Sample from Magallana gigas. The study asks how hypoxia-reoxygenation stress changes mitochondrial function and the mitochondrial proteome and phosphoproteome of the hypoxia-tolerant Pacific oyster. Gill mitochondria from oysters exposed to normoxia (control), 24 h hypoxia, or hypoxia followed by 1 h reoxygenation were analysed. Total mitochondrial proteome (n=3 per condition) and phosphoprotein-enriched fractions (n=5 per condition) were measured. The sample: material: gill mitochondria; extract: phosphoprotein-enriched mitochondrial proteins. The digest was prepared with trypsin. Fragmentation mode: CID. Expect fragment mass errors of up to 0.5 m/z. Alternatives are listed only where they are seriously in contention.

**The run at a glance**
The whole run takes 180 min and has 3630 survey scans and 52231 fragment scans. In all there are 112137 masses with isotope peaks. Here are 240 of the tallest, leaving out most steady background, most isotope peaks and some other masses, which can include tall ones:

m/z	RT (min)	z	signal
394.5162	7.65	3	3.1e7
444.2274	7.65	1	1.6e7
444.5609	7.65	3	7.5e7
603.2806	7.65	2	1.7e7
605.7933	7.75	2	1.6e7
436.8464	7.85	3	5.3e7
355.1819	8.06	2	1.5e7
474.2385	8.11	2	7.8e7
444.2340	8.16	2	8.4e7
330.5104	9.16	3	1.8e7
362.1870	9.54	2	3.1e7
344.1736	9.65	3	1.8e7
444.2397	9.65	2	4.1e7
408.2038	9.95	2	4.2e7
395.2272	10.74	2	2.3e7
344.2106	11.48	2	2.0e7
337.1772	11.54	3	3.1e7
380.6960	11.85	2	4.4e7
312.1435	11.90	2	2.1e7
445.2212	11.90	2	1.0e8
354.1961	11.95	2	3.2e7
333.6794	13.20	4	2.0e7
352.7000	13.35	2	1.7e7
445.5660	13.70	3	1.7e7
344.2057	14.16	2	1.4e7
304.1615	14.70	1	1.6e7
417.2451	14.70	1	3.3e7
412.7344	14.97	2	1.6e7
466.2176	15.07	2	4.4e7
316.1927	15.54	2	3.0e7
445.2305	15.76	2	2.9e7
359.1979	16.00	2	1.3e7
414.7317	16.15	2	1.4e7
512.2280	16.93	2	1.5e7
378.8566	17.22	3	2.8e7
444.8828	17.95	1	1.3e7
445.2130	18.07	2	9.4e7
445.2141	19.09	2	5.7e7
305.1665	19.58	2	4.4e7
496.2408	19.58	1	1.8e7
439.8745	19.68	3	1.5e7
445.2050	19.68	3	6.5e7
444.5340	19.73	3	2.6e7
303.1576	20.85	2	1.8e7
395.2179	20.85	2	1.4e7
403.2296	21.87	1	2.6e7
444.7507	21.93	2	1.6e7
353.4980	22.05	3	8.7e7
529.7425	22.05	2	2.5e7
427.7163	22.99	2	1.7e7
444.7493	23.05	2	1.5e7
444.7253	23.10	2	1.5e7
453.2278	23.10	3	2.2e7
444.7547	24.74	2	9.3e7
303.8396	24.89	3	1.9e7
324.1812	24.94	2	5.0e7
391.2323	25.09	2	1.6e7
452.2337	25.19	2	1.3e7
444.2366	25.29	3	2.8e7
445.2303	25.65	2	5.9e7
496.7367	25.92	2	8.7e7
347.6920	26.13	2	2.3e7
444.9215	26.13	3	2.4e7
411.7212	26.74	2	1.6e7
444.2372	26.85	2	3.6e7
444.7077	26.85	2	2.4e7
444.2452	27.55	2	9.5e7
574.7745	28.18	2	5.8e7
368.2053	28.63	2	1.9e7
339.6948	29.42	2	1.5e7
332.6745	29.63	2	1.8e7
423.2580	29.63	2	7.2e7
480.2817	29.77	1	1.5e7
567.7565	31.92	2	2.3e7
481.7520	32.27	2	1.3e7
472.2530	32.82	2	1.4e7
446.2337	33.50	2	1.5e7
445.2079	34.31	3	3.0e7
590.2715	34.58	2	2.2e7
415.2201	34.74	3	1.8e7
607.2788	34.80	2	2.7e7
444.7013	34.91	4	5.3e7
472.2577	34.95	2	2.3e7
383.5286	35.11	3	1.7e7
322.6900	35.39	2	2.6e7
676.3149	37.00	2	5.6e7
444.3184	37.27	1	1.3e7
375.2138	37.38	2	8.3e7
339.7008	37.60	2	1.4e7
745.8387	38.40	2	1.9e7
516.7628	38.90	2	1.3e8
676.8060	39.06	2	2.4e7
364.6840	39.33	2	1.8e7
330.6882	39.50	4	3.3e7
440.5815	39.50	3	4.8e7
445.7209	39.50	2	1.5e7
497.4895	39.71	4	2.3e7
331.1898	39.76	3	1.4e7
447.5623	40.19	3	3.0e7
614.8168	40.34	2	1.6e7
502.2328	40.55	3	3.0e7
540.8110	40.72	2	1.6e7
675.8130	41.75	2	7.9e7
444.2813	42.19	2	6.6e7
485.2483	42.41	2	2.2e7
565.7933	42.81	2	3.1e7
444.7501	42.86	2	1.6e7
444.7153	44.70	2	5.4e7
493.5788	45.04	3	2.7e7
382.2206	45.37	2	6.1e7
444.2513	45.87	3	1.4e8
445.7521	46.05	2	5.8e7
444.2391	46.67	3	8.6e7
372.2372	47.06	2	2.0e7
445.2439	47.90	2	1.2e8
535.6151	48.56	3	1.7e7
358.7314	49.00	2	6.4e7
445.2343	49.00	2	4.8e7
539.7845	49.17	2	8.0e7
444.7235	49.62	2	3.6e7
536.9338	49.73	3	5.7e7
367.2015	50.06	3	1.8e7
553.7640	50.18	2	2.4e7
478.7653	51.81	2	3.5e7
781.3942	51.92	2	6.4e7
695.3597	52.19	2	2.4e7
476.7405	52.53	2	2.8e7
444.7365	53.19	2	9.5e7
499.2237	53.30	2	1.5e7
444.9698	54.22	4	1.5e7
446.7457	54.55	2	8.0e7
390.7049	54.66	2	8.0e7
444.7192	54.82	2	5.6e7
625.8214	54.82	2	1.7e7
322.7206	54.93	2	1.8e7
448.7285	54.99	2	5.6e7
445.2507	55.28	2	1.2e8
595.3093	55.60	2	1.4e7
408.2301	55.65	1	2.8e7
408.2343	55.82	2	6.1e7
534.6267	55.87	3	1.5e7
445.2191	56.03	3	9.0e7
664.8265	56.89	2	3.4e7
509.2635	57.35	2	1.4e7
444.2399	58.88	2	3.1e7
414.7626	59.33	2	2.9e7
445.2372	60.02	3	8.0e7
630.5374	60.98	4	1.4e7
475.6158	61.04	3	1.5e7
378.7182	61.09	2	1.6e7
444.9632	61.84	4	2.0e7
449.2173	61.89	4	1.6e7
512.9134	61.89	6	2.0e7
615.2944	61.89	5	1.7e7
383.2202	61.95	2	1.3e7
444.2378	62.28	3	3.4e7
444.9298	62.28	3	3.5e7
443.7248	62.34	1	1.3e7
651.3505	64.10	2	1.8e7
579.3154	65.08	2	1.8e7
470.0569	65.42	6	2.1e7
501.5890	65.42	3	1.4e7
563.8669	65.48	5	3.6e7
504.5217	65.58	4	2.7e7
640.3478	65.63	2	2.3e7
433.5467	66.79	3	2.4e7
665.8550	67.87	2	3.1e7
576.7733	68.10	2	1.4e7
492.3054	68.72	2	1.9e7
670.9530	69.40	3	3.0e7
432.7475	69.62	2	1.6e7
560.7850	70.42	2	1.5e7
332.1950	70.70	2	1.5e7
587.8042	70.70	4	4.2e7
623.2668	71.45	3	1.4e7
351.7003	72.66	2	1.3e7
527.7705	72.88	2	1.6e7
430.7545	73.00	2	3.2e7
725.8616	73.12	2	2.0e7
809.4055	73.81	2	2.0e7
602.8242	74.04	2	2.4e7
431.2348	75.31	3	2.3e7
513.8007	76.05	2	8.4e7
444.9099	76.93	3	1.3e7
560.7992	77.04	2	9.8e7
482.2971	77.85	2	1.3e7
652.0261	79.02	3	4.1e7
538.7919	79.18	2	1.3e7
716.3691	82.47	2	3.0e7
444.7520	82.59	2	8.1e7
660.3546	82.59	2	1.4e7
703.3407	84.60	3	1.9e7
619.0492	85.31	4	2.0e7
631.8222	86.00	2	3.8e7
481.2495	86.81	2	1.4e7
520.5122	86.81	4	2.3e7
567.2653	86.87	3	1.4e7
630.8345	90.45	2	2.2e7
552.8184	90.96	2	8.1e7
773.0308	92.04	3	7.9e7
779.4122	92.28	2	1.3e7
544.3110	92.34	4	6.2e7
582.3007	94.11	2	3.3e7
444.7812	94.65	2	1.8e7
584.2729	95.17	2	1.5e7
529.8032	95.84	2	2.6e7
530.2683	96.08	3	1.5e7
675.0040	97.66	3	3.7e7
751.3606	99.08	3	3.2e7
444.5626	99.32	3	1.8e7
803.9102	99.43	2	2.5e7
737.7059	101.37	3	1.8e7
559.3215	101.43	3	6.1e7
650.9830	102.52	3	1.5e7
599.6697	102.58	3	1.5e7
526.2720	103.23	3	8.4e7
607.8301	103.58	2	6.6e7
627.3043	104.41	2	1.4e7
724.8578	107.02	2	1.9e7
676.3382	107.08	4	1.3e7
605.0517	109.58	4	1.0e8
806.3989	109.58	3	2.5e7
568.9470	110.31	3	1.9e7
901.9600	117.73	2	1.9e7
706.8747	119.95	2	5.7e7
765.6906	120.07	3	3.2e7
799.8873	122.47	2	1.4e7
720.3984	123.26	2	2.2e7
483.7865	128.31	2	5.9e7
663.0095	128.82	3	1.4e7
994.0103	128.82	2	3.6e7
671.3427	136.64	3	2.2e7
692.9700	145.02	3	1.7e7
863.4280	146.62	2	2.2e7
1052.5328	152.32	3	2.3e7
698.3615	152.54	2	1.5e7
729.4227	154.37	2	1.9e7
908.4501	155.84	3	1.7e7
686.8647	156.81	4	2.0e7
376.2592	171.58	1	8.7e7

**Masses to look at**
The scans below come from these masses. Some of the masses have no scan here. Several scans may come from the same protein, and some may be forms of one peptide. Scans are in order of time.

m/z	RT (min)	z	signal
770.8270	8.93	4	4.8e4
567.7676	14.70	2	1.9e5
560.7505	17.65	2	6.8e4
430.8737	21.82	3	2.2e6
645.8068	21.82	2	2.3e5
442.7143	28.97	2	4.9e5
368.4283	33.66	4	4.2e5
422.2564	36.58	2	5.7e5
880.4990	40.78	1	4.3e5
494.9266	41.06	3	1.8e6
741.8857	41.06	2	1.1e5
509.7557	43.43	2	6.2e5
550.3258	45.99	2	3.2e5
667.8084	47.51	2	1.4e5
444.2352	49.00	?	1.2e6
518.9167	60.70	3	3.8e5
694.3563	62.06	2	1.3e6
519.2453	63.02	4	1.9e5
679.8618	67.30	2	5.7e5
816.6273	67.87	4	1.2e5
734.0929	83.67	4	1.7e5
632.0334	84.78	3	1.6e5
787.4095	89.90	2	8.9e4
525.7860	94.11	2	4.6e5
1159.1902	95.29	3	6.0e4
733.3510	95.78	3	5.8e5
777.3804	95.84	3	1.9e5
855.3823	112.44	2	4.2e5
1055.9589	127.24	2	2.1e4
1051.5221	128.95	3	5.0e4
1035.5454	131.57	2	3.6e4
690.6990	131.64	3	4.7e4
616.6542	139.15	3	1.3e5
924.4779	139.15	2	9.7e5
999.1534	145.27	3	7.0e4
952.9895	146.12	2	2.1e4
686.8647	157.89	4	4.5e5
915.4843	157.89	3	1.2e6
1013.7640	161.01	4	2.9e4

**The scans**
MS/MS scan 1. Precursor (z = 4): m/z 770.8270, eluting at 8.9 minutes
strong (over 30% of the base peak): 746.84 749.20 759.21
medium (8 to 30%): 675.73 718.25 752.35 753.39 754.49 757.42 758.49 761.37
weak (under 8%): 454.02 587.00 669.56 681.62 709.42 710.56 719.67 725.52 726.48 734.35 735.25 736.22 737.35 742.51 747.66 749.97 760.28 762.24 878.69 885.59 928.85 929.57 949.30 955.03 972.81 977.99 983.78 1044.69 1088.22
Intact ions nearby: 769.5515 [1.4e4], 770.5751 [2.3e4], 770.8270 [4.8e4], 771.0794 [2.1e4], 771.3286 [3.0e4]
Peak assignments: no ion series assigned
Ranking: none found

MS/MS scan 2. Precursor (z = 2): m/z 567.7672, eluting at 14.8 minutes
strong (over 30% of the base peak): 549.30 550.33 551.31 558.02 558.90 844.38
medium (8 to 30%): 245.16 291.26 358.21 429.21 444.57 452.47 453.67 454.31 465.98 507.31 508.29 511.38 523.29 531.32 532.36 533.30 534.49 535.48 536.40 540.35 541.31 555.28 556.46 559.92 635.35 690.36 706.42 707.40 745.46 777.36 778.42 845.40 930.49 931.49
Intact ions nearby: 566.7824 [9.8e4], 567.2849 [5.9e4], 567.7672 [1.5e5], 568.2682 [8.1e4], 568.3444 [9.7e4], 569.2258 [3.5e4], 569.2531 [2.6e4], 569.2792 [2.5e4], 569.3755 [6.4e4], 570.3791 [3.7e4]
Peak assignments: 291.26 y3; 358.21 b3; 429.21 b4; 507.31 y5; 511.38 y10^2; 558.90 precursor-H2O^2; 635.35 y6; 706.42 y7; 707.40 y7+i; 777.36 y8; 778.42 y8+i; 844.38 b8; 845.40 b8+i; 931.49 b9
Ranking:
1. [Acetyl]-ADEAAKTDSGK | confident
Protein: UspA domain-containing protein (CGI_10025135, K1RXH3, Magallana gigas)

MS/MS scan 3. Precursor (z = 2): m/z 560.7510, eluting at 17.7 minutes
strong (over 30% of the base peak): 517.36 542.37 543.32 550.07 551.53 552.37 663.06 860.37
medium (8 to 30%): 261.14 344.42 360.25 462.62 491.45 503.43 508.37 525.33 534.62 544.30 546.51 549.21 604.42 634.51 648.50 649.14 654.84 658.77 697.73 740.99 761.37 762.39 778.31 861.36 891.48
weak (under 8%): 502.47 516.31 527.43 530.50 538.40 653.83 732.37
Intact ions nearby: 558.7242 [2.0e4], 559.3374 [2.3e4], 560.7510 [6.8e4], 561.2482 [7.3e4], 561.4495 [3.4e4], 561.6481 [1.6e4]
Peak assignments: 261.14 b2 or y2; 360.25 b3; 517.36 y4; 551.53 precursor-H2O^2; 732.37 b6; 761.37 y6; 762.39 y6+i; 860.37 y7 or b7
Ranking:
1. MEVDEQQNK | confident
Protein: Transmembrane anterior posterior transformation protein 1-like protein (A0A8W8IUJ1, Magallana gigas)

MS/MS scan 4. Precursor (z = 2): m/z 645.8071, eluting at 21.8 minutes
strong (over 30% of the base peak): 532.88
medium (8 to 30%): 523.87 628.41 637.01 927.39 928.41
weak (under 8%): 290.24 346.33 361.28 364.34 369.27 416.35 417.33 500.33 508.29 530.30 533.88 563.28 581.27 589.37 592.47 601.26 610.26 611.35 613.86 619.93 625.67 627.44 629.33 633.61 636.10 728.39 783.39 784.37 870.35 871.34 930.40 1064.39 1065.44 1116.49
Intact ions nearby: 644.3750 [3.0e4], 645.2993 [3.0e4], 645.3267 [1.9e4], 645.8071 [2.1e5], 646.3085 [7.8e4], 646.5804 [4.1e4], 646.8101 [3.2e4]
Peak assignments: 290.24 y2; 346.33 b3-H2O; 361.28 y3; 364.34 b3; 508.29 b5; 523.87 y10-H2O^2; 532.88 y10^2; 563.28 y5; 589.37 y11^2; 637.01 precursor-H2O^2; 728.39 b7; 783.39 y7; 784.37 y7+i; 870.35 y8; 871.34 y8+i; 927.39 y9; 928.41 y9+i; 930.40 b9; 1064.39 y10; 1065.44 y10+i; 1116.49 b11
Ranking:
1. IIHGSGYSDADR | confident
Protein: Guanine nucleotide-binding protein subunit alpha (CGI_10011708, K1QAV0, Magallana gigas)

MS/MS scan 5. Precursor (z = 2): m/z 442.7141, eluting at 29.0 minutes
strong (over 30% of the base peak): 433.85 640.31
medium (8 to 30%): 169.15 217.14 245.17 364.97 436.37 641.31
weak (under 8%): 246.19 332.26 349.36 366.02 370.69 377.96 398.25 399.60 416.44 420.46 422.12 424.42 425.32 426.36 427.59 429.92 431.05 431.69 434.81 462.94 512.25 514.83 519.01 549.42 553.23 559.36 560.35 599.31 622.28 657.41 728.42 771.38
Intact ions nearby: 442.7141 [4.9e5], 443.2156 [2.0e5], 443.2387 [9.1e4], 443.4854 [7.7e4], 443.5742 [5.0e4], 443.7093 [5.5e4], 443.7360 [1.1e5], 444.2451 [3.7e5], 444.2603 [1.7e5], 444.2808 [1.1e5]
Peak assignments: 217.14 a2 or y2-NH3; 245.17 b2; 433.85 precursor-H2O^2; 553.23 y5; 622.28 y6-H2O; 640.31 y6; 641.31 y6+i; 771.38 y7
Ranking:
1. LMSMTSSK | confident
Protein: Multidrug resistance protein 1 (A0A8W8MIK6, Magallana gigas)

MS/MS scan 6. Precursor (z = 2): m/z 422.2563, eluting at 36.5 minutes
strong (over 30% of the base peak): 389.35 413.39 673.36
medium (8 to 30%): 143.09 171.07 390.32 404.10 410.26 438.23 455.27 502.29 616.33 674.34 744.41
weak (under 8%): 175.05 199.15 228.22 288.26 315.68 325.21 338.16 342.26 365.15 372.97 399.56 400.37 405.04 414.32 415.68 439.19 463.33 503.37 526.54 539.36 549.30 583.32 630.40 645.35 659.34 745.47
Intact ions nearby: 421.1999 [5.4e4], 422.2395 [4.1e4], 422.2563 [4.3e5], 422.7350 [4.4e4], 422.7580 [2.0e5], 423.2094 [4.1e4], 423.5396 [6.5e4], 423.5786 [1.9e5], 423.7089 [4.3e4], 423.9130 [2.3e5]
Peak assignments: 143.09 a2; 171.07 b2; 175.05 y1; 228.22 b3; 288.26 y2; 325.21 b4-NH3; 342.26 b4; 389.35 y3; 390.32 y3+i; 413.39 precursor-H2O^2; 438.23 b5-NH3; 455.27 b5; 502.29 y4; 503.37 y4+i; 616.33 y5; 673.36 y6; 674.34 y6+i; 744.41 y7; 745.47 y7+i
Ranking:
1. VAGNITLR | confident
Protein: Multidrug resistance protein 1 (A0A8W8MIK6, Magallana gigas)

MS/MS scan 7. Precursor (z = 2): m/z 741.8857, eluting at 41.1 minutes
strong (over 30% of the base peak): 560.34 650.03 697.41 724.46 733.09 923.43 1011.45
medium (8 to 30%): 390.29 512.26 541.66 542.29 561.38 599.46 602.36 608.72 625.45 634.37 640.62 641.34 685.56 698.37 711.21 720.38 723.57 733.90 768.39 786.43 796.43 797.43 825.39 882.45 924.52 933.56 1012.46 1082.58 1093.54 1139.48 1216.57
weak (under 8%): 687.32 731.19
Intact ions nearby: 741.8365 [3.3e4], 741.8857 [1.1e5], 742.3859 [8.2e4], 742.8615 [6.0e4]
Peak assignments: 390.29 y4; 560.34 y6; 561.38 y6+i; 599.46 y12^2; 650.03 y13^2; 685.56 y14^2; 687.32 b7; 697.41 y7; 698.37 y7+i; 733.09 precursor-H2O^2; 768.39 b8-H2O; 786.43 b8; 796.43 y8; 797.43 y8+i; 923.43 b9; 924.52 y9; 1011.45 y10; 1012.46 y10+i; 1082.58 y11; 1093.54 b11
Ranking:
1. LATDASQVHGISGAR | confident
Protein: Multidrug resistance protein 1 (A0A8W8MIK6, Magallana gigas)

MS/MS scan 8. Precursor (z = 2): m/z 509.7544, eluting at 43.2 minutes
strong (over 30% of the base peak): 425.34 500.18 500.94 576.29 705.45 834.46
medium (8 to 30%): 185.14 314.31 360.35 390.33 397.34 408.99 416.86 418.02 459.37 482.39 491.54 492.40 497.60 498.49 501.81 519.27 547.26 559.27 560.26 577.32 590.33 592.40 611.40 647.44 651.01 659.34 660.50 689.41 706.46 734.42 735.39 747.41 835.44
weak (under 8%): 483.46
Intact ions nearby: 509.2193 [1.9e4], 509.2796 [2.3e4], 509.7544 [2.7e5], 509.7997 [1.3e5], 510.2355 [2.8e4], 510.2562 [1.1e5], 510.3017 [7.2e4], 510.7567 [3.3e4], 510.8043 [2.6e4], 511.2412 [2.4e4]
Peak assignments: 185.14 b2; 314.31 b3; 360.35 y3; 418.02 y7^2; 459.37 y4; 500.94 precursor-H2O^2; 560.26 b5; 590.33 y5; 659.34 b6; 705.45 y6; 706.46 y6+i; 834.46 y7; 835.44 y7+i
Ranking:
1. LAEDMVANR | confident
Protein: Transmembrane anterior posterior transformation protein 1-like protein (A0A8W8IUJ1, Magallana gigas)

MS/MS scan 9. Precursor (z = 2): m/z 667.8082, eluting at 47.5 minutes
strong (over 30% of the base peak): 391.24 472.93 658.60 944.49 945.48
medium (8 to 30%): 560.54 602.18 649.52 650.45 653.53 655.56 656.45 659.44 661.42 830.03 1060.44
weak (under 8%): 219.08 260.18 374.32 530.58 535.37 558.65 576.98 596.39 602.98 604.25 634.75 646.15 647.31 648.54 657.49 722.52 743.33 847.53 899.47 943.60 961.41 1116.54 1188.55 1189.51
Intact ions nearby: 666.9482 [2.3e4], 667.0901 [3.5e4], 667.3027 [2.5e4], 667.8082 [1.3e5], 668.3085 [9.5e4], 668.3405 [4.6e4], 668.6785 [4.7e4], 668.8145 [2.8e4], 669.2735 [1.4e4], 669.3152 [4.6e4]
Peak assignments: 219.08 b2; 374.32 y3; 391.24 b4; 472.93 y8^2; 602.18 y11^2; 658.60 precursor-H2O^2; 661.42 y5; 847.53 y7; 944.49 y8; 945.48 y8+i; 961.41 b9; 1060.44 b10; 1116.54 y10; 1188.55 b11; 1189.51 b11+i
Ranking:
1. MSGDPGEC[Propionamide]IVQK | leaning
Protein: Ig-like domain-containing protein (A0A8W8I7T7, Magallana gigas), if the peptide is right

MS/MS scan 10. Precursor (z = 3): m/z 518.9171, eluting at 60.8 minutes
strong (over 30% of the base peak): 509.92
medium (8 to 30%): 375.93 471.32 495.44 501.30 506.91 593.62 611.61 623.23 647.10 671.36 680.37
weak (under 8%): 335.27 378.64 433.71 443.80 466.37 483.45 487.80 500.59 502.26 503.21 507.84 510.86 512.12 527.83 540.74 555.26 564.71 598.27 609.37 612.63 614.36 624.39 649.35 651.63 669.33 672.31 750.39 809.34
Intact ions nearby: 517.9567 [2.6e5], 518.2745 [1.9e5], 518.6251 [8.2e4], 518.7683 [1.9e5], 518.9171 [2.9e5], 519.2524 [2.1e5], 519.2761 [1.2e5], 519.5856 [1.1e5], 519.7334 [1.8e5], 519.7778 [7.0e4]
Peak assignments: 335.27 b6^2; 443.80 y7^2; 471.32 b9^2; 501.30 y3; 502.26 y3+i; 527.83 b10^2; 598.27 b5; 609.37 b11^2; 614.36 y4; 669.33 b6; 671.36 y5; 672.31 y5+i
Ranking:
1. HSELMASQGIYYR | confident
Protein: Multidrug resistance protein 1 (A0A8W8MIK6, Magallana gigas)

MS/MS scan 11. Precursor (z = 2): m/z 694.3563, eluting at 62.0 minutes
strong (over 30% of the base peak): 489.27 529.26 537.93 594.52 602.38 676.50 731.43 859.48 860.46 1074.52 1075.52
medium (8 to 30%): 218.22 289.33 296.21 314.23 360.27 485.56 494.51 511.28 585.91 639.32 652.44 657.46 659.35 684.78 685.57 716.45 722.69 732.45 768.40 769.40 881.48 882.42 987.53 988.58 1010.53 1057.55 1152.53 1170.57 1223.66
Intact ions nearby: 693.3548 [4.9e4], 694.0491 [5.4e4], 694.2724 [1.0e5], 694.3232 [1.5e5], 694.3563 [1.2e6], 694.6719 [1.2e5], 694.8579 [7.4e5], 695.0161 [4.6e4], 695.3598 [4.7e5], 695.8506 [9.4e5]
Peak assignments: 218.22 y2; 289.33 y3; 296.21 b3-H2O; 314.23 b3; 360.27 y4; 489.27 y5; 494.51 y9^2; 511.28 b5-H2O; 529.26 b5; 537.93 y10^2; 594.52 y11^2; 602.38 y6; 639.32 b6-H2O; 657.46 b6; 685.57 precursor-H2O^2; 731.43 y7; 732.45 y7+i; 768.40 b7-H2O; 859.48 y8; 860.46 y8+i; 881.48 b8-H2O; 987.53 y9; 988.58 y9+i; 1010.53 b9-H2O; 1057.55 y10-NH3; 1074.52 y10; 1075.52 y10+i; 1152.53 b11-H2O; 1170.57 b11; 1223.66 b12-H2O
Ranking:
1. EAISQQEIEAAAK | confident
Protein: Multidrug resistance protein 1 (A0A8W8MIK6, Magallana gigas)

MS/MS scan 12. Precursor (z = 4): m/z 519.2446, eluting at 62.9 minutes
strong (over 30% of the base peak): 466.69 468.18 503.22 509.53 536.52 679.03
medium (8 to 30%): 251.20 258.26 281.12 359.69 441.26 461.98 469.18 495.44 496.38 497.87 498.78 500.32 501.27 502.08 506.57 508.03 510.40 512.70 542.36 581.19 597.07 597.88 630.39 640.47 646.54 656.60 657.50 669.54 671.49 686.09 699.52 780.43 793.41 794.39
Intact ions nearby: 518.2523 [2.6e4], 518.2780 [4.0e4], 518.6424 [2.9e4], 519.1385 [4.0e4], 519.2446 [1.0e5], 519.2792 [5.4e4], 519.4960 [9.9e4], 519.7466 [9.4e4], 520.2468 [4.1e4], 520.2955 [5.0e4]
Peak assignments: 258.26 y4^2; 359.69 b6^2; 441.26 b7^2; 468.18 b4; 469.18 b4+i; 496.38 y8^2; 498.78 y12^3; 536.52 y13^3; 542.36 b9^2; 581.19 b5; 630.39 y5; 646.54 y16^3; 679.03 y11^2; 780.43 b13^2
Ranking:
1. HNTDLHYSDLTFDDKPR | confident
Protein: Ig-like domain-containing protein (A0A8W8LEB2, Magallana gigas)

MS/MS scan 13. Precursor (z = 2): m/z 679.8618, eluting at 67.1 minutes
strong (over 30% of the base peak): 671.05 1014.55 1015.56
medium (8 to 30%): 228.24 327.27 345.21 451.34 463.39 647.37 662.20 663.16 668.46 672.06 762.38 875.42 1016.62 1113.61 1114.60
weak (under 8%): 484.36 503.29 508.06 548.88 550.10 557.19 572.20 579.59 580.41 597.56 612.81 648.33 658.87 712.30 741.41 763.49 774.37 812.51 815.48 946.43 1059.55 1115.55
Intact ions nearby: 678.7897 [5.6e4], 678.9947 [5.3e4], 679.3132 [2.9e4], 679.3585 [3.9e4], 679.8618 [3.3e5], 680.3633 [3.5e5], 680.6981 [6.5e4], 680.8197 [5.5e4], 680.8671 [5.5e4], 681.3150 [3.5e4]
Peak assignments: 228.24 y2-H2O; 484.36 b5; 503.29 y4; 597.56 b6; 647.37 y6; 671.05 precursor-H2O^2; 741.41 a8; 762.38 y7; 763.49 y7+i; 875.42 y8; 946.43 y9; 1059.55 y10; 1113.61 b11
Ranking:
1. TVVIAIDGSEQAR | fairly confident
Protein: UspA domain-containing protein (CGI_10025135, K1RXH3, Magallana gigas)

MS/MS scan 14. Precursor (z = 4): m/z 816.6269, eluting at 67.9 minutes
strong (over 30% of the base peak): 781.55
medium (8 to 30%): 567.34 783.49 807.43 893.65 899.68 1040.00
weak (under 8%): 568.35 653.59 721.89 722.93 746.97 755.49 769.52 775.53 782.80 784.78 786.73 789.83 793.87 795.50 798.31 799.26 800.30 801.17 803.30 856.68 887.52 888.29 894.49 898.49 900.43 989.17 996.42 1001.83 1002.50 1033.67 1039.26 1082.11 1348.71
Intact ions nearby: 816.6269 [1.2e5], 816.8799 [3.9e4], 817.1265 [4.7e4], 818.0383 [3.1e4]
Peak assignments: 567.34 y5; 568.35 y5+i; 783.49 y7; 898.49 y8; 899.68 b25^3; 989.17 b18^2; 1082.11 b20^2; 1348.71 b25^2
Ranking:
1. NEDKKDDQPATNTMTDTAGETTDSEPPIIK via the M+1 peak | leaning
2. N[Deamidated]EDKKDDQPATNTMTDTAGETTDSEPPIIK | doubtful
3. NEDKKDDQPATN[Deamidated]TMTDTAGETTDSEPPIIK | doubtful
Protein: Piezo-type mechanosensitive ion channel component (A0A8W8KFN0, Magallana gigas), if the peptide is right

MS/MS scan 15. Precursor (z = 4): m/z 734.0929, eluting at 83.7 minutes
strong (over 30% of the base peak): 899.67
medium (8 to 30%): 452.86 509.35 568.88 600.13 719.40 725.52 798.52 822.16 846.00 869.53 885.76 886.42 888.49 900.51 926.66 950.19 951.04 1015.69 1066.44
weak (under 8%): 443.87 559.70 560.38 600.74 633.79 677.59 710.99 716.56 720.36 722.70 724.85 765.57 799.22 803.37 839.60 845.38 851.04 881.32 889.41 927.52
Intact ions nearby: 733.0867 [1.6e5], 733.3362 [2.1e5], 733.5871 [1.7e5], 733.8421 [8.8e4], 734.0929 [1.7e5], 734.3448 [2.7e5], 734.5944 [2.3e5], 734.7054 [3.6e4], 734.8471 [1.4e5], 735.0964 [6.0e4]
Peak assignments: 452.86 b8^2; 560.38 b4; 568.88 b10^2; 600.13 b5-NH3 or y17^3; 765.57 y14^2; 803.37 b7; 851.04 y16^2; 886.42 b8-H2O; 899.67 y17^2; 950.19 y18^2; 1015.69 y19^2; 1066.44 y20^2
Ranking:
1. HMQYGSVTMTPGNPDSITHAFAAEDKK | fairly confident
Protein: Ig-like domain-containing protein (A0A8W8I7T7, Magallana gigas)

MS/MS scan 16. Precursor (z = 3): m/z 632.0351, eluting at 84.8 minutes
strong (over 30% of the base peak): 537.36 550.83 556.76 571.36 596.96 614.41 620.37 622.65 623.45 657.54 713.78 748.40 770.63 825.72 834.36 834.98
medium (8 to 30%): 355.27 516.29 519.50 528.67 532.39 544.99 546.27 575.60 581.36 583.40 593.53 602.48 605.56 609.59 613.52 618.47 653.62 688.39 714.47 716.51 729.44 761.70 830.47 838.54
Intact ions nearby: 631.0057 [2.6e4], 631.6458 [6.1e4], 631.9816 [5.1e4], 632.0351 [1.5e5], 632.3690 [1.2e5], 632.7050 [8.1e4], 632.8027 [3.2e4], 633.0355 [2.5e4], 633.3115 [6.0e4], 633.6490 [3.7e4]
Peak assignments: 355.27 b3; 528.67 y10^2; 556.76 y15^3; 571.36 y5; 581.36 b5; 583.40 b10^2; 593.53 y11^2; 653.62 b12-H2O^2; 657.54 y12^2; 713.78 y13^2; 729.44 y7; 770.63 y14^2; 830.47 y8; 834.36 y15^2; 838.54 b7
Ranking:
1. LIQLLKEPETSAPVEVK | confident
Protein: Piezo-type mechanosensitive ion channel component (A0A8W8KFN0, Magallana gigas)

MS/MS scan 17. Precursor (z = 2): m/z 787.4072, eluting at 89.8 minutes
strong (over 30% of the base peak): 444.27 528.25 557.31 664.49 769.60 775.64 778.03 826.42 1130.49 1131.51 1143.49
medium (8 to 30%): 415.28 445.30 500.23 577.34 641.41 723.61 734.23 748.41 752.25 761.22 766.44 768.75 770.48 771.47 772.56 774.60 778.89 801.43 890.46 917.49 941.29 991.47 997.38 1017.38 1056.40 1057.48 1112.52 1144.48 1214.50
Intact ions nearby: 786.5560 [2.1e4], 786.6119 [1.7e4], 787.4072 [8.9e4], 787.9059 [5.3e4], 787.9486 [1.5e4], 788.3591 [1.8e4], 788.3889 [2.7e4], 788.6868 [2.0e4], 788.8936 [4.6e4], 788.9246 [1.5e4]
Peak assignments: 444.27 y4; 445.30 y4+i; 500.23 b5-H2O; 557.31 y5; 664.49 y13^2; 748.41 b7; 778.03 precursor-H2O^2; 826.42 y8; 941.29 y9; 1017.38 b10; 1056.40 y10; 1057.48 y10+i; 1112.52 b11-H2O; 1130.49 b11; 1131.51 b11+i; 1143.49 y11; 1144.48 y11+i; 1214.50 y12
Ranking:
1. VFLASDDPTALPEAK | confident
Protein: Alpha-(1,6)-fucosyltransferase (A0A8W8I110, Magallana gigas)

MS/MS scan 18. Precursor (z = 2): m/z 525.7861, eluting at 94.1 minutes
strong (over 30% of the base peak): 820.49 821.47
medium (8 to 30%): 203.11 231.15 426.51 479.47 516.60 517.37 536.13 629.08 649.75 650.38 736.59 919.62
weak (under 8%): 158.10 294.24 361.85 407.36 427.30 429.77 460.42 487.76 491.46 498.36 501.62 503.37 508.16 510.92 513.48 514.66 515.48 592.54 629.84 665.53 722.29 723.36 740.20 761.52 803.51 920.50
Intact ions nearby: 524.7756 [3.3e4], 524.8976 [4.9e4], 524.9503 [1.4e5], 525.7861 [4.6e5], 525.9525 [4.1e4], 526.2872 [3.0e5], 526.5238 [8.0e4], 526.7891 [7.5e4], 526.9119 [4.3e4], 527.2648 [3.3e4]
Peak assignments: 203.11 a2; 231.15 b2; 294.24 y2; 407.36 y3; 460.42 y8^2; 498.36 b5-NH3; 516.60 precursor-H2O^2; 803.51 y7-NH3; 820.49 y7; 821.47 y7+i; 919.62 y8; 920.50 y8+i
Ranking:
1. MVGNLEIFK | confident
Protein: Multidrug resistance protein 1 (A0A8W8MIK6, Magallana gigas)

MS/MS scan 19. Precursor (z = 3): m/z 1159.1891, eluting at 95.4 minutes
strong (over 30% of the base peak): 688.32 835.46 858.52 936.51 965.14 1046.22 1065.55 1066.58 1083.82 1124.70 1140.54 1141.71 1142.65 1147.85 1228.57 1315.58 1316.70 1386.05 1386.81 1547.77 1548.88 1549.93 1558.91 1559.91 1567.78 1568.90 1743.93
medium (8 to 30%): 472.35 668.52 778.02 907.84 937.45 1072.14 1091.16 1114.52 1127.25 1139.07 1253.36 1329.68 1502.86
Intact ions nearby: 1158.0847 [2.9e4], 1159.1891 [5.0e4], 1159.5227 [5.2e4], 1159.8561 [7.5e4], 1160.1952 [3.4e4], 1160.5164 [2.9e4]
Peak assignments: 472.35 y4; 668.52 b12^2; 688.32 y6; 835.46 y7; 907.84 y16^2; 936.51 y8; 937.45 y8+i; 965.14 y17^2; 1065.55 y9; 1066.58 y9+i; 1072.14 b20-H2O^2; 1114.52 y20^2; 1124.70 b21^2; 1228.57 y10; 1315.58 y11; 1316.70 y11+i; 1386.81 y25^2; 1502.86 b27^2; 1547.77 b14; 1548.88 b14+i
Ranking:
1. EVLPQHDGQDESLVNAGENQSYETFSEEPAR | fairly confident
Protein: Piezo-type mechanosensitive ion channel component (A0A8W8KFN0, Magallana gigas)

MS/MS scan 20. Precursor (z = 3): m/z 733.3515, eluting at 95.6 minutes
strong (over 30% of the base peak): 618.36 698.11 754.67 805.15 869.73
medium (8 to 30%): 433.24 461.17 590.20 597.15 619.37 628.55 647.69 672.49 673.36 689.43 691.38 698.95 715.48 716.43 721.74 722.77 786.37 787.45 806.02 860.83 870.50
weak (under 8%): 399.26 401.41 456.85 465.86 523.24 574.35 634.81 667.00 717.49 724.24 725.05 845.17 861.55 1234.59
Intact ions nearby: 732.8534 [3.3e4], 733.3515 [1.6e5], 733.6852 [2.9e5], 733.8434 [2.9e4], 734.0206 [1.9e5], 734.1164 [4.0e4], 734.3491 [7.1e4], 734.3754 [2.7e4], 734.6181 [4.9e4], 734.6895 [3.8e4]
Peak assignments: 401.41 y7^2; 433.24 a4; 461.17 b4; 523.24 y9^2; 590.20 b5; 597.15 y10^2; 634.81 b11^2; 647.69 y11^2; 691.38 b6; 698.11 y12^2; 754.67 y13^2; 786.37 b7-H2O; 787.45 b7-H2O+i; 805.15 y14^2; 869.73 y15^2
Ranking:
1. [Gln->pyro-Glu]-QADYETITTFDEPHVHAIK | confident
Protein: Guanine nucleotide-binding protein subunit alpha (CGI_10011708, K1QAV0, Magallana gigas)

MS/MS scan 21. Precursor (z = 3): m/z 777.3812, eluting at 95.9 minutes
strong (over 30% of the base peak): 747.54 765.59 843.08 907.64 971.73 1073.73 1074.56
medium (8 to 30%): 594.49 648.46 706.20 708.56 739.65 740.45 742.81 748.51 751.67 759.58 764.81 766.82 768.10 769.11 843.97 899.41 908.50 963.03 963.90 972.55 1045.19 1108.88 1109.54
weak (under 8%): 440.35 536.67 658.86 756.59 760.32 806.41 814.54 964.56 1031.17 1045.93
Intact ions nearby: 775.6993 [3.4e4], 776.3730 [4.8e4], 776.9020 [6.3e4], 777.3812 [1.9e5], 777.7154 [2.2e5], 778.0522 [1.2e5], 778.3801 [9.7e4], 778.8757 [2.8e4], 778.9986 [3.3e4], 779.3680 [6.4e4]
Peak assignments: 536.67 y9^2; 594.49 y10^2; 648.46 y5; 708.56 y12^2; 760.32 y6-NH3; 764.81 y13^2; 814.54 y14^2; 843.08 y15^2; 907.64 y16^2; 971.73 y17^2; 1045.19 y18^2; 1073.73 y19^2; 1108.88 y20^2
Ranking:
1. IAGFQEGVIVEN[Deamidated]GTHEQLMEK | confident
Protein: Multidrug resistance protein 1 (A0A8W8MIK6, Magallana gigas)

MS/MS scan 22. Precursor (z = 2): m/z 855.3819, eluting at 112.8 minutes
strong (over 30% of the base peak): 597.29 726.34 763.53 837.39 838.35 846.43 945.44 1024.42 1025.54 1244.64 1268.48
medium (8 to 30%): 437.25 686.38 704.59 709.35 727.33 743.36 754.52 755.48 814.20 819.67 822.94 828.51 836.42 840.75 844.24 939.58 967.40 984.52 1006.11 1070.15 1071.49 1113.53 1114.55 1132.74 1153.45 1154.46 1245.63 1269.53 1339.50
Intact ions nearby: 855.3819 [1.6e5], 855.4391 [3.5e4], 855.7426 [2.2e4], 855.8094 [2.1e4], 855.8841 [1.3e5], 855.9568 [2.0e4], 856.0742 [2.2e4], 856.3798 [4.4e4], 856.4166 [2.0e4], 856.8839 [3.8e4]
Peak assignments: 437.25 y3; 597.29 y4; 686.38 b6; 709.35 y5-NH3; 726.34 y5; 727.33 y5+i; 743.36 b7; 754.52 y12-H2O^2; 763.53 y12^2; 836.42 y6-H2O; 846.43 precursor-H2O^2; 967.40 y7; 984.52 b9; 1024.42 y8; 1025.54 y8+i; 1113.53 b10; 1114.55 b10+i; 1153.45 y9; 1268.48 y10; 1269.53 y10+i; 1339.50 y11
Ranking:
1. ALWADEGIQEC[Carbamidomethyl]FDR | confident
Protein: Guanine nucleotide-binding protein subunit alpha (CGI_10011708, K1QAV0, Magallana gigas)

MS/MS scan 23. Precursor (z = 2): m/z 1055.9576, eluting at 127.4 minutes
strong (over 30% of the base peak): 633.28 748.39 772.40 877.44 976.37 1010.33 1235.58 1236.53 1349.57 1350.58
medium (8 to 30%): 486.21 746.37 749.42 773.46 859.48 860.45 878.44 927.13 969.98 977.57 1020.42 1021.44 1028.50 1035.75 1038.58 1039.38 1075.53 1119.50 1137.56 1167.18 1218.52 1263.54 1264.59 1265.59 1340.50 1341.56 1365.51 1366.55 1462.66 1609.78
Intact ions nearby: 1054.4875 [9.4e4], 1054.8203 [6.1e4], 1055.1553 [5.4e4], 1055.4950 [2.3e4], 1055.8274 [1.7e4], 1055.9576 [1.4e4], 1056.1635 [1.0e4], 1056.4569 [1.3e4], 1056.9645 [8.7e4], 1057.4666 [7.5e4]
Peak assignments: no ion series assigned
Ranking: no confident match

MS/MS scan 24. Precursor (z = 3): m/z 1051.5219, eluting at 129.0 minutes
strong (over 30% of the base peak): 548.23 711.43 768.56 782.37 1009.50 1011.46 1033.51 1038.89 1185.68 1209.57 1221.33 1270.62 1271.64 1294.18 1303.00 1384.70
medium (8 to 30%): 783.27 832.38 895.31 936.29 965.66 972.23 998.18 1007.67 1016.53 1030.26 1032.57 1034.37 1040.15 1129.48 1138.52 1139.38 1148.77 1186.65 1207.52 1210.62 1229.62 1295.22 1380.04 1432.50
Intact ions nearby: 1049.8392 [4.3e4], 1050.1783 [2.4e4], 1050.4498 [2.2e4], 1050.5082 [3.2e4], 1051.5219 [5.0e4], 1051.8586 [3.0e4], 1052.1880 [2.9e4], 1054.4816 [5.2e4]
Peak assignments: 548.23 y5; 711.43 y6; 782.37 y7; 783.27 y7+i; 895.31 y8; 972.23 b17^2; 1007.67 b18^2; 1009.50 y9; 1011.46 b9; 1129.48 b20^2; 1138.52 y10; 1185.68 b21^2; 1207.52 b11; 1209.57 y11; 1210.62 y11+i; 1221.33 b22^2; 1303.00 b23^2
Ranking:
1. RQIGIVSQEPVLFDC[Carbamidomethyl]SIAENIAYGDNSR via the M+1 peak | fairly confident
Protein: Multidrug resistance protein 1 (A0A8W8MIK6, Magallana gigas)

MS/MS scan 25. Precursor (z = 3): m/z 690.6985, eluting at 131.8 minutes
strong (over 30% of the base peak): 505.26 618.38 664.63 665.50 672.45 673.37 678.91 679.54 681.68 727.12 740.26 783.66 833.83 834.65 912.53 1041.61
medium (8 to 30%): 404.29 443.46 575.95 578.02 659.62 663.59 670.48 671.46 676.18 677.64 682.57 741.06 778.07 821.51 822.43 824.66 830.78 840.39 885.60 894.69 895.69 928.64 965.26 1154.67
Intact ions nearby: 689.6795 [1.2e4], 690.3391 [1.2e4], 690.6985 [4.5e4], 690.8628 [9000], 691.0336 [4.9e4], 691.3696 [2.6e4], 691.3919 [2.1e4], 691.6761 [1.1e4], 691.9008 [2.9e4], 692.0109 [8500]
Peak assignments: 404.29 y3; 505.26 y4; 618.38 y5; 671.46 y6-H2O; 727.12 b14^2; 783.66 b15^2; 833.83 b16^2; 912.53 b9
Ranking:
1. QSVIQADGLLQDIALTNDR | fairly confident
Protein: CARD domain-containing protein (A0A8W8LDD1, Magallana gigas)

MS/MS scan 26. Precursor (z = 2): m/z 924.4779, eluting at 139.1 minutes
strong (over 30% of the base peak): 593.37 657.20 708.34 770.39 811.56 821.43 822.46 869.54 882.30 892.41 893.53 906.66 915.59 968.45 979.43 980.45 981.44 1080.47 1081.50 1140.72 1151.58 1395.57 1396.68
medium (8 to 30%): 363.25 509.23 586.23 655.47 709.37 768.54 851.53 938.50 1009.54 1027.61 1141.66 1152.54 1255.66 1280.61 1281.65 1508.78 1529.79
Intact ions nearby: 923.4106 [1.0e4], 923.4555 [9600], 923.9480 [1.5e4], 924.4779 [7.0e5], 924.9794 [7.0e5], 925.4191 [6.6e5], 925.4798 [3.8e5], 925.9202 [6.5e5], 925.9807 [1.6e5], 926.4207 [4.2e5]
Peak assignments: 363.25 y3; 593.37 y5; 708.34 y6; 709.37 y6+i; 768.54 b7; 811.56 y15^2; 821.43 y7; 822.46 y7+i; 851.53 b8-H2O; 869.54 b8; 892.41 y8; 893.53 y8+i; 915.59 precursor-H2O^2; 938.50 b9-H2O; 979.43 y9; 980.45 y9+i; 1009.54 b10-H2O; 1027.61 b10; 1080.47 y10; 1081.50 y10+i; 1140.72 b11; 1141.66 b11+i; 1151.58 y11; 1152.54 y11+i; 1255.66 b12; 1280.61 y12; 1281.65 y12+i; 1395.57 y13; 1396.68 y13+i; 1508.78 y14
Ranking:
1. ILLLDEATSALDTESEK | confident
Protein: Multidrug resistance protein 1 (A0A8W8MIK6, Magallana gigas)

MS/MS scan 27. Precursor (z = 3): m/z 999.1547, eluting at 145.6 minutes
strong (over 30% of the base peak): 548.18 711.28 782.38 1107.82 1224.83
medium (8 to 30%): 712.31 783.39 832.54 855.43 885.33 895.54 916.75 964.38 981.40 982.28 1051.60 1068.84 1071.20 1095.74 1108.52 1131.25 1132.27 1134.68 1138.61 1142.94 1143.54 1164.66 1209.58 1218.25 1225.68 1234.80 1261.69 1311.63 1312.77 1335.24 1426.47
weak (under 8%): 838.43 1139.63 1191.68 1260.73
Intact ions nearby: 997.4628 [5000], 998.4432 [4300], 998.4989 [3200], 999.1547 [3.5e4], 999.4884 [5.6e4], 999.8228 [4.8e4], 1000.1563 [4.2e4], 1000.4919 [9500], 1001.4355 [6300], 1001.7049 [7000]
Peak assignments: 548.18 y5; 711.28 y6; 712.31 y6+i; 782.38 y7; 783.39 y7+i; 838.43 b8-NH3; 855.43 b8; 895.54 y8; 916.75 y16^2; 1051.60 b10; 1071.20 y19^2; 1107.82 b20^2; 1138.61 y10; 1139.63 y10+i; 1142.94 b21^2; 1164.66 b11; 1191.68 y11-H2O; 1209.58 y11; 1224.83 b22^2; 1311.63 b12; 1312.77 b12+i
Ranking:
1. QIGIVSQEPVLFDC[Carbamidomethyl]SIAENIAYGDNSR | fairly confident
Protein: Multidrug resistance protein 1 (A0A8W8MIK6, Magallana gigas)

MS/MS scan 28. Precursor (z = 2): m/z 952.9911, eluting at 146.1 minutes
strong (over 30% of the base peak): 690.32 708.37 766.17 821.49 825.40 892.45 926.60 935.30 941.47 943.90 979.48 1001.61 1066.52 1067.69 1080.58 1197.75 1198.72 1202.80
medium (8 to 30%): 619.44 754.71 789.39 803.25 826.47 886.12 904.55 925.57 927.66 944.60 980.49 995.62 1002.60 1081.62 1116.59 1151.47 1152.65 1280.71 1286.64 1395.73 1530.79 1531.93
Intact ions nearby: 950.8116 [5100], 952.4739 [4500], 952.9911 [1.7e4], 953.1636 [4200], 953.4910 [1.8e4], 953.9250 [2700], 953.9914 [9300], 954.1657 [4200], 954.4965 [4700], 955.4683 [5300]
Against scan 26, this peptide measures about 57.03 Da heavier. Shared peaks include scan 26's y6, y7, y8, y9, y10, y11, y12 and y13. Shifted by that mass: that scan's b7 to 825.40, b8 to 926.60, b11 to 1197.75.
Peak assignments: 690.32 y6-H2O; 708.37 y6; 821.49 y7; 825.40 b7; 826.47 b7+i; 892.45 y8; 926.60 b8; 927.66 b8+i; 943.90 precursor-H2O^2; 979.48 y9; 980.49 y9+i; 995.62 b9-H2O; 1080.58 y10; 1081.62 y10+i; 1151.47 y11; 1152.65 y11+i; 1197.75 b11; 1280.71 y12; 1395.73 y13
Ranking:
1. [Carbamidomethyl]-ILLLDEATSALDTESEK | leaning
Protein: Multidrug resistance protein 1 (A0A8W8MIK6, Magallana gigas), if the peptide is right

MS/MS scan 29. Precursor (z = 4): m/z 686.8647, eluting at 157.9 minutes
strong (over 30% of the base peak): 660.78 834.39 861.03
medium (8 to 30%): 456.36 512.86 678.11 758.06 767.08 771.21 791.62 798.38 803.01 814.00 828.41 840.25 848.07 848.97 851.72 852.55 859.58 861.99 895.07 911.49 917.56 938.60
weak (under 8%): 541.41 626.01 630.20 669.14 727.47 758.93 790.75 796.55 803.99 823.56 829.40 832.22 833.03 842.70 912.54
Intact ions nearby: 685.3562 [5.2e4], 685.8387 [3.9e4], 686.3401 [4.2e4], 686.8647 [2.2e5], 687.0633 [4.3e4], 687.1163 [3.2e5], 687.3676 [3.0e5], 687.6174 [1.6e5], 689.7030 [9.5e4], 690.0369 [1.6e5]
Peak assignments: 803.01 y14^2; 840.25 y23^3; 851.72 b16^2; 859.58 y15^2; 895.07 y16^2; 938.60 y17^2 or b9-H2O
Ranking:
1. ILLLDEATSALDTESEKIVQEALDK | fairly confident
Protein: Multidrug resistance protein 1 (A0A8W8MIK6, Magallana gigas)

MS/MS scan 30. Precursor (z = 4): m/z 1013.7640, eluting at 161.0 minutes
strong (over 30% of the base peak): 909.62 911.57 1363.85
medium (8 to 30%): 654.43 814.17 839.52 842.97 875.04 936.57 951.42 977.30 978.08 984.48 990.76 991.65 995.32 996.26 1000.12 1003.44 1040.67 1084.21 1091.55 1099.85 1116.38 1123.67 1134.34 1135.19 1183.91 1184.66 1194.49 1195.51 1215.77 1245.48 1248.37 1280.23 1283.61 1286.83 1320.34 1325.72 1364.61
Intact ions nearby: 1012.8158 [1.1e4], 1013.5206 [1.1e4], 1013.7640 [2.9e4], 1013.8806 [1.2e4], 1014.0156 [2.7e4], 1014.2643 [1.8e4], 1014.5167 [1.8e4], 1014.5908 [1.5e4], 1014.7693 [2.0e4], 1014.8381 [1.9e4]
Peak assignments: 839.52 y15^2; 875.04 y16^2; 909.62 y25^3; 1000.12 y28^3; 1040.67 y19^2; 1099.85 y31^3; 1325.72 b13; 1363.85 y25^2
Ranking:
1. IPTNLTDVEAASLPYVVSTVMTALC[Carbamidomethyl]DVGELKENNTASK via the M+1 peak | tentative
Protein: Reticulon-4-interacting protein 1-like protein, mitochondrial (CGI_10013310, K1Q3I0, Magallana gigas), if the peptide is right

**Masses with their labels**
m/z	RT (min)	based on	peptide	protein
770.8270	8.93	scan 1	no label	-
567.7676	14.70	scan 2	[Acetyl]-ADEAAKTDSGK	UspA domain-containing protein (K1RXH3)
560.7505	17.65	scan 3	MEVDEQQNK	Transmembrane anterior posterior transformation protein 1-like protein (A0A8W8IUJ1)
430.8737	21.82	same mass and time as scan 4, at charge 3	IIHGSGYSDADR	Guanine nucleotide-binding protein subunit alpha (K1QAV0)
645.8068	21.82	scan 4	IIHGSGYSDADR	Guanine nucleotide-binding protein subunit alpha (K1QAV0)
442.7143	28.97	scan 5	LMSMTSSK	Multidrug resistance protein 1 (A0A8W8MIK6)
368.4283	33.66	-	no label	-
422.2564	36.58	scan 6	VAGNITLR	Multidrug resistance protein 1 (A0A8W8MIK6)
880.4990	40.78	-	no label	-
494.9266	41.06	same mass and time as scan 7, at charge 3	LATDASQVHGISGAR	Multidrug resistance protein 1 (A0A8W8MIK6)
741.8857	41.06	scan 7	LATDASQVHGISGAR	Multidrug resistance protein 1 (A0A8W8MIK6)
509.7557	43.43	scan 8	LAEDMVANR	Transmembrane anterior posterior transformation protein 1-like protein (A0A8W8IUJ1)
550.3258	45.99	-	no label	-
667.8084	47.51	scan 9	MSGDPGEC[Propionamide]IVQK (uncertain)	Ig-like domain-containing protein (A0A8W8I7T7), if the peptide is right
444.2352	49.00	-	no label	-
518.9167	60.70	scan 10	HSELMASQGIYYR	Multidrug resistance protein 1 (A0A8W8MIK6)
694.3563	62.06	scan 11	EAISQQEIEAAAK	Multidrug resistance protein 1 (A0A8W8MIK6)
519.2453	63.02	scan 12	HNTDLHYSDLTFDDKPR	Ig-like domain-containing protein (A0A8W8LEB2)
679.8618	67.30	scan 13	TVVIAIDGSEQAR	UspA domain-containing protein (K1RXH3)
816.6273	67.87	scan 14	NEDKKDDQPATNTMTDTAGETTDSEPPIIK via the M+1 peak (uncertain)	Piezo-type mechanosensitive ion channel component (A0A8W8KFN0), if the peptide is right
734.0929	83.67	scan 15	HMQYGSVTMTPGNPDSITHAFAAEDKK	Ig-like domain-containing protein (A0A8W8I7T7)
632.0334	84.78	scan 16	LIQLLKEPETSAPVEVK	Piezo-type mechanosensitive ion channel component (A0A8W8KFN0)
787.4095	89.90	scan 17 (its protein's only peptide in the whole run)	VFLASDDPTALPEAK	Alpha-(1,6)-fucosyltransferase (A0A8W8I110) (rests on one peptide)
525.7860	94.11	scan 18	MVGNLEIFK	Multidrug resistance protein 1 (A0A8W8MIK6)
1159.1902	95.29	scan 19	EVLPQHDGQDESLVNAGENQSYETFSEEPAR	Piezo-type mechanosensitive ion channel component (A0A8W8KFN0)
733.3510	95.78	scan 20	[Gln->pyro-Glu]-QADYETITTFDEPHVHAIK	Guanine nucleotide-binding protein subunit alpha (K1QAV0)
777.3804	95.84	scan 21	IAGFQEGVIVEN[Deamidated]GTHEQLMEK	Multidrug resistance protein 1 (A0A8W8MIK6)
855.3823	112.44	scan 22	ALWADEGIQEC[Carbamidomethyl]FDR	Guanine nucleotide-binding protein subunit alpha (K1QAV0)
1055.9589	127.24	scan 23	no label	-
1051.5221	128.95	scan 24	RQIGIVSQEPVLFDC[Carbamidomethyl]SIAENIAYGDNSR via the M+1 peak	Multidrug resistance protein 1 (A0A8W8MIK6)
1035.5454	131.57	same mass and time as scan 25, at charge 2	QSVIQADGLLQDIALTNDR	CARD domain-containing protein (A0A8W8LDD1)
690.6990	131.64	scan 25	QSVIQADGLLQDIALTNDR	CARD domain-containing protein (A0A8W8LDD1)
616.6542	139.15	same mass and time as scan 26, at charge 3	ILLLDEATSALDTESEK	Multidrug resistance protein 1 (A0A8W8MIK6)
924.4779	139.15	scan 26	ILLLDEATSALDTESEK	Multidrug resistance protein 1 (A0A8W8MIK6)
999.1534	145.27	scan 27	QIGIVSQEPVLFDC[Carbamidomethyl]SIAENIAYGDNSR	Multidrug resistance protein 1 (A0A8W8MIK6)
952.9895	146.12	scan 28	[Carbamidomethyl]-ILLLDEATSALDTESEK (uncertain)	Multidrug resistance protein 1 (A0A8W8MIK6), if the peptide is right
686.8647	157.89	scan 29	ILLLDEATSALDTESEKIVQEALDK	Multidrug resistance protein 1 (A0A8W8MIK6)
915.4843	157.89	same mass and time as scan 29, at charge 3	ILLLDEATSALDTESEKIVQEALDK	Multidrug resistance protein 1 (A0A8W8MIK6)
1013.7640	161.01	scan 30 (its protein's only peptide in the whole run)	IPTNLTDVEAASLPYVVSTVMTALC[Carbamidomethyl]DVGELKENNTASK via the M+1 peak (uncertain)	Reticulon-4-interacting protein 1-like protein, mitochondrial (K1Q3I0), if the peptide is right (rests on one peptide)

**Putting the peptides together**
- Scans 2 and 13: 2 peptides of UspA domain-containing protein (CGI_10025135, K1RXH3, Magallana gigas). These scans cover residues 2-25 of its 161 residues.
- Scans 3 and 8: 2 peptides of Transmembrane anterior posterior transformation protein 1-like protein (A0A8W8IUJ1, Magallana gigas). These scans cover residues 344-352 and 430-438 of its 594 residues.
- Scans 4, 20 and 22: 3 peptides of Guanine nucleotide-binding protein subunit alpha (CGI_10011708, K1QAV0, Magallana gigas). These scans cover residues 55-66 and 109-141 of its 353 residues.
- Scans 5, 6, 7, 10, 11, 18, 21, 24, 26, 27 and 29: 11 peptides of Multidrug resistance protein 1 (A0A8W8MIK6, Magallana gigas). These scans cover residues 81-89, 317-324, 471-478, 576-588, 681-701, 908-922, 1201-1228, 1286-1310 and 1347-1359 of its 1370 residues. Scan 28 may belong here too.
- Scans 16 and 19: 2 peptides of Piezo-type mechanosensitive ion channel component (A0A8W8KFN0, Magallana gigas). These scans cover residues 369-399 and 2231-2247 of its 2426 residues. Scan 14 may belong here too.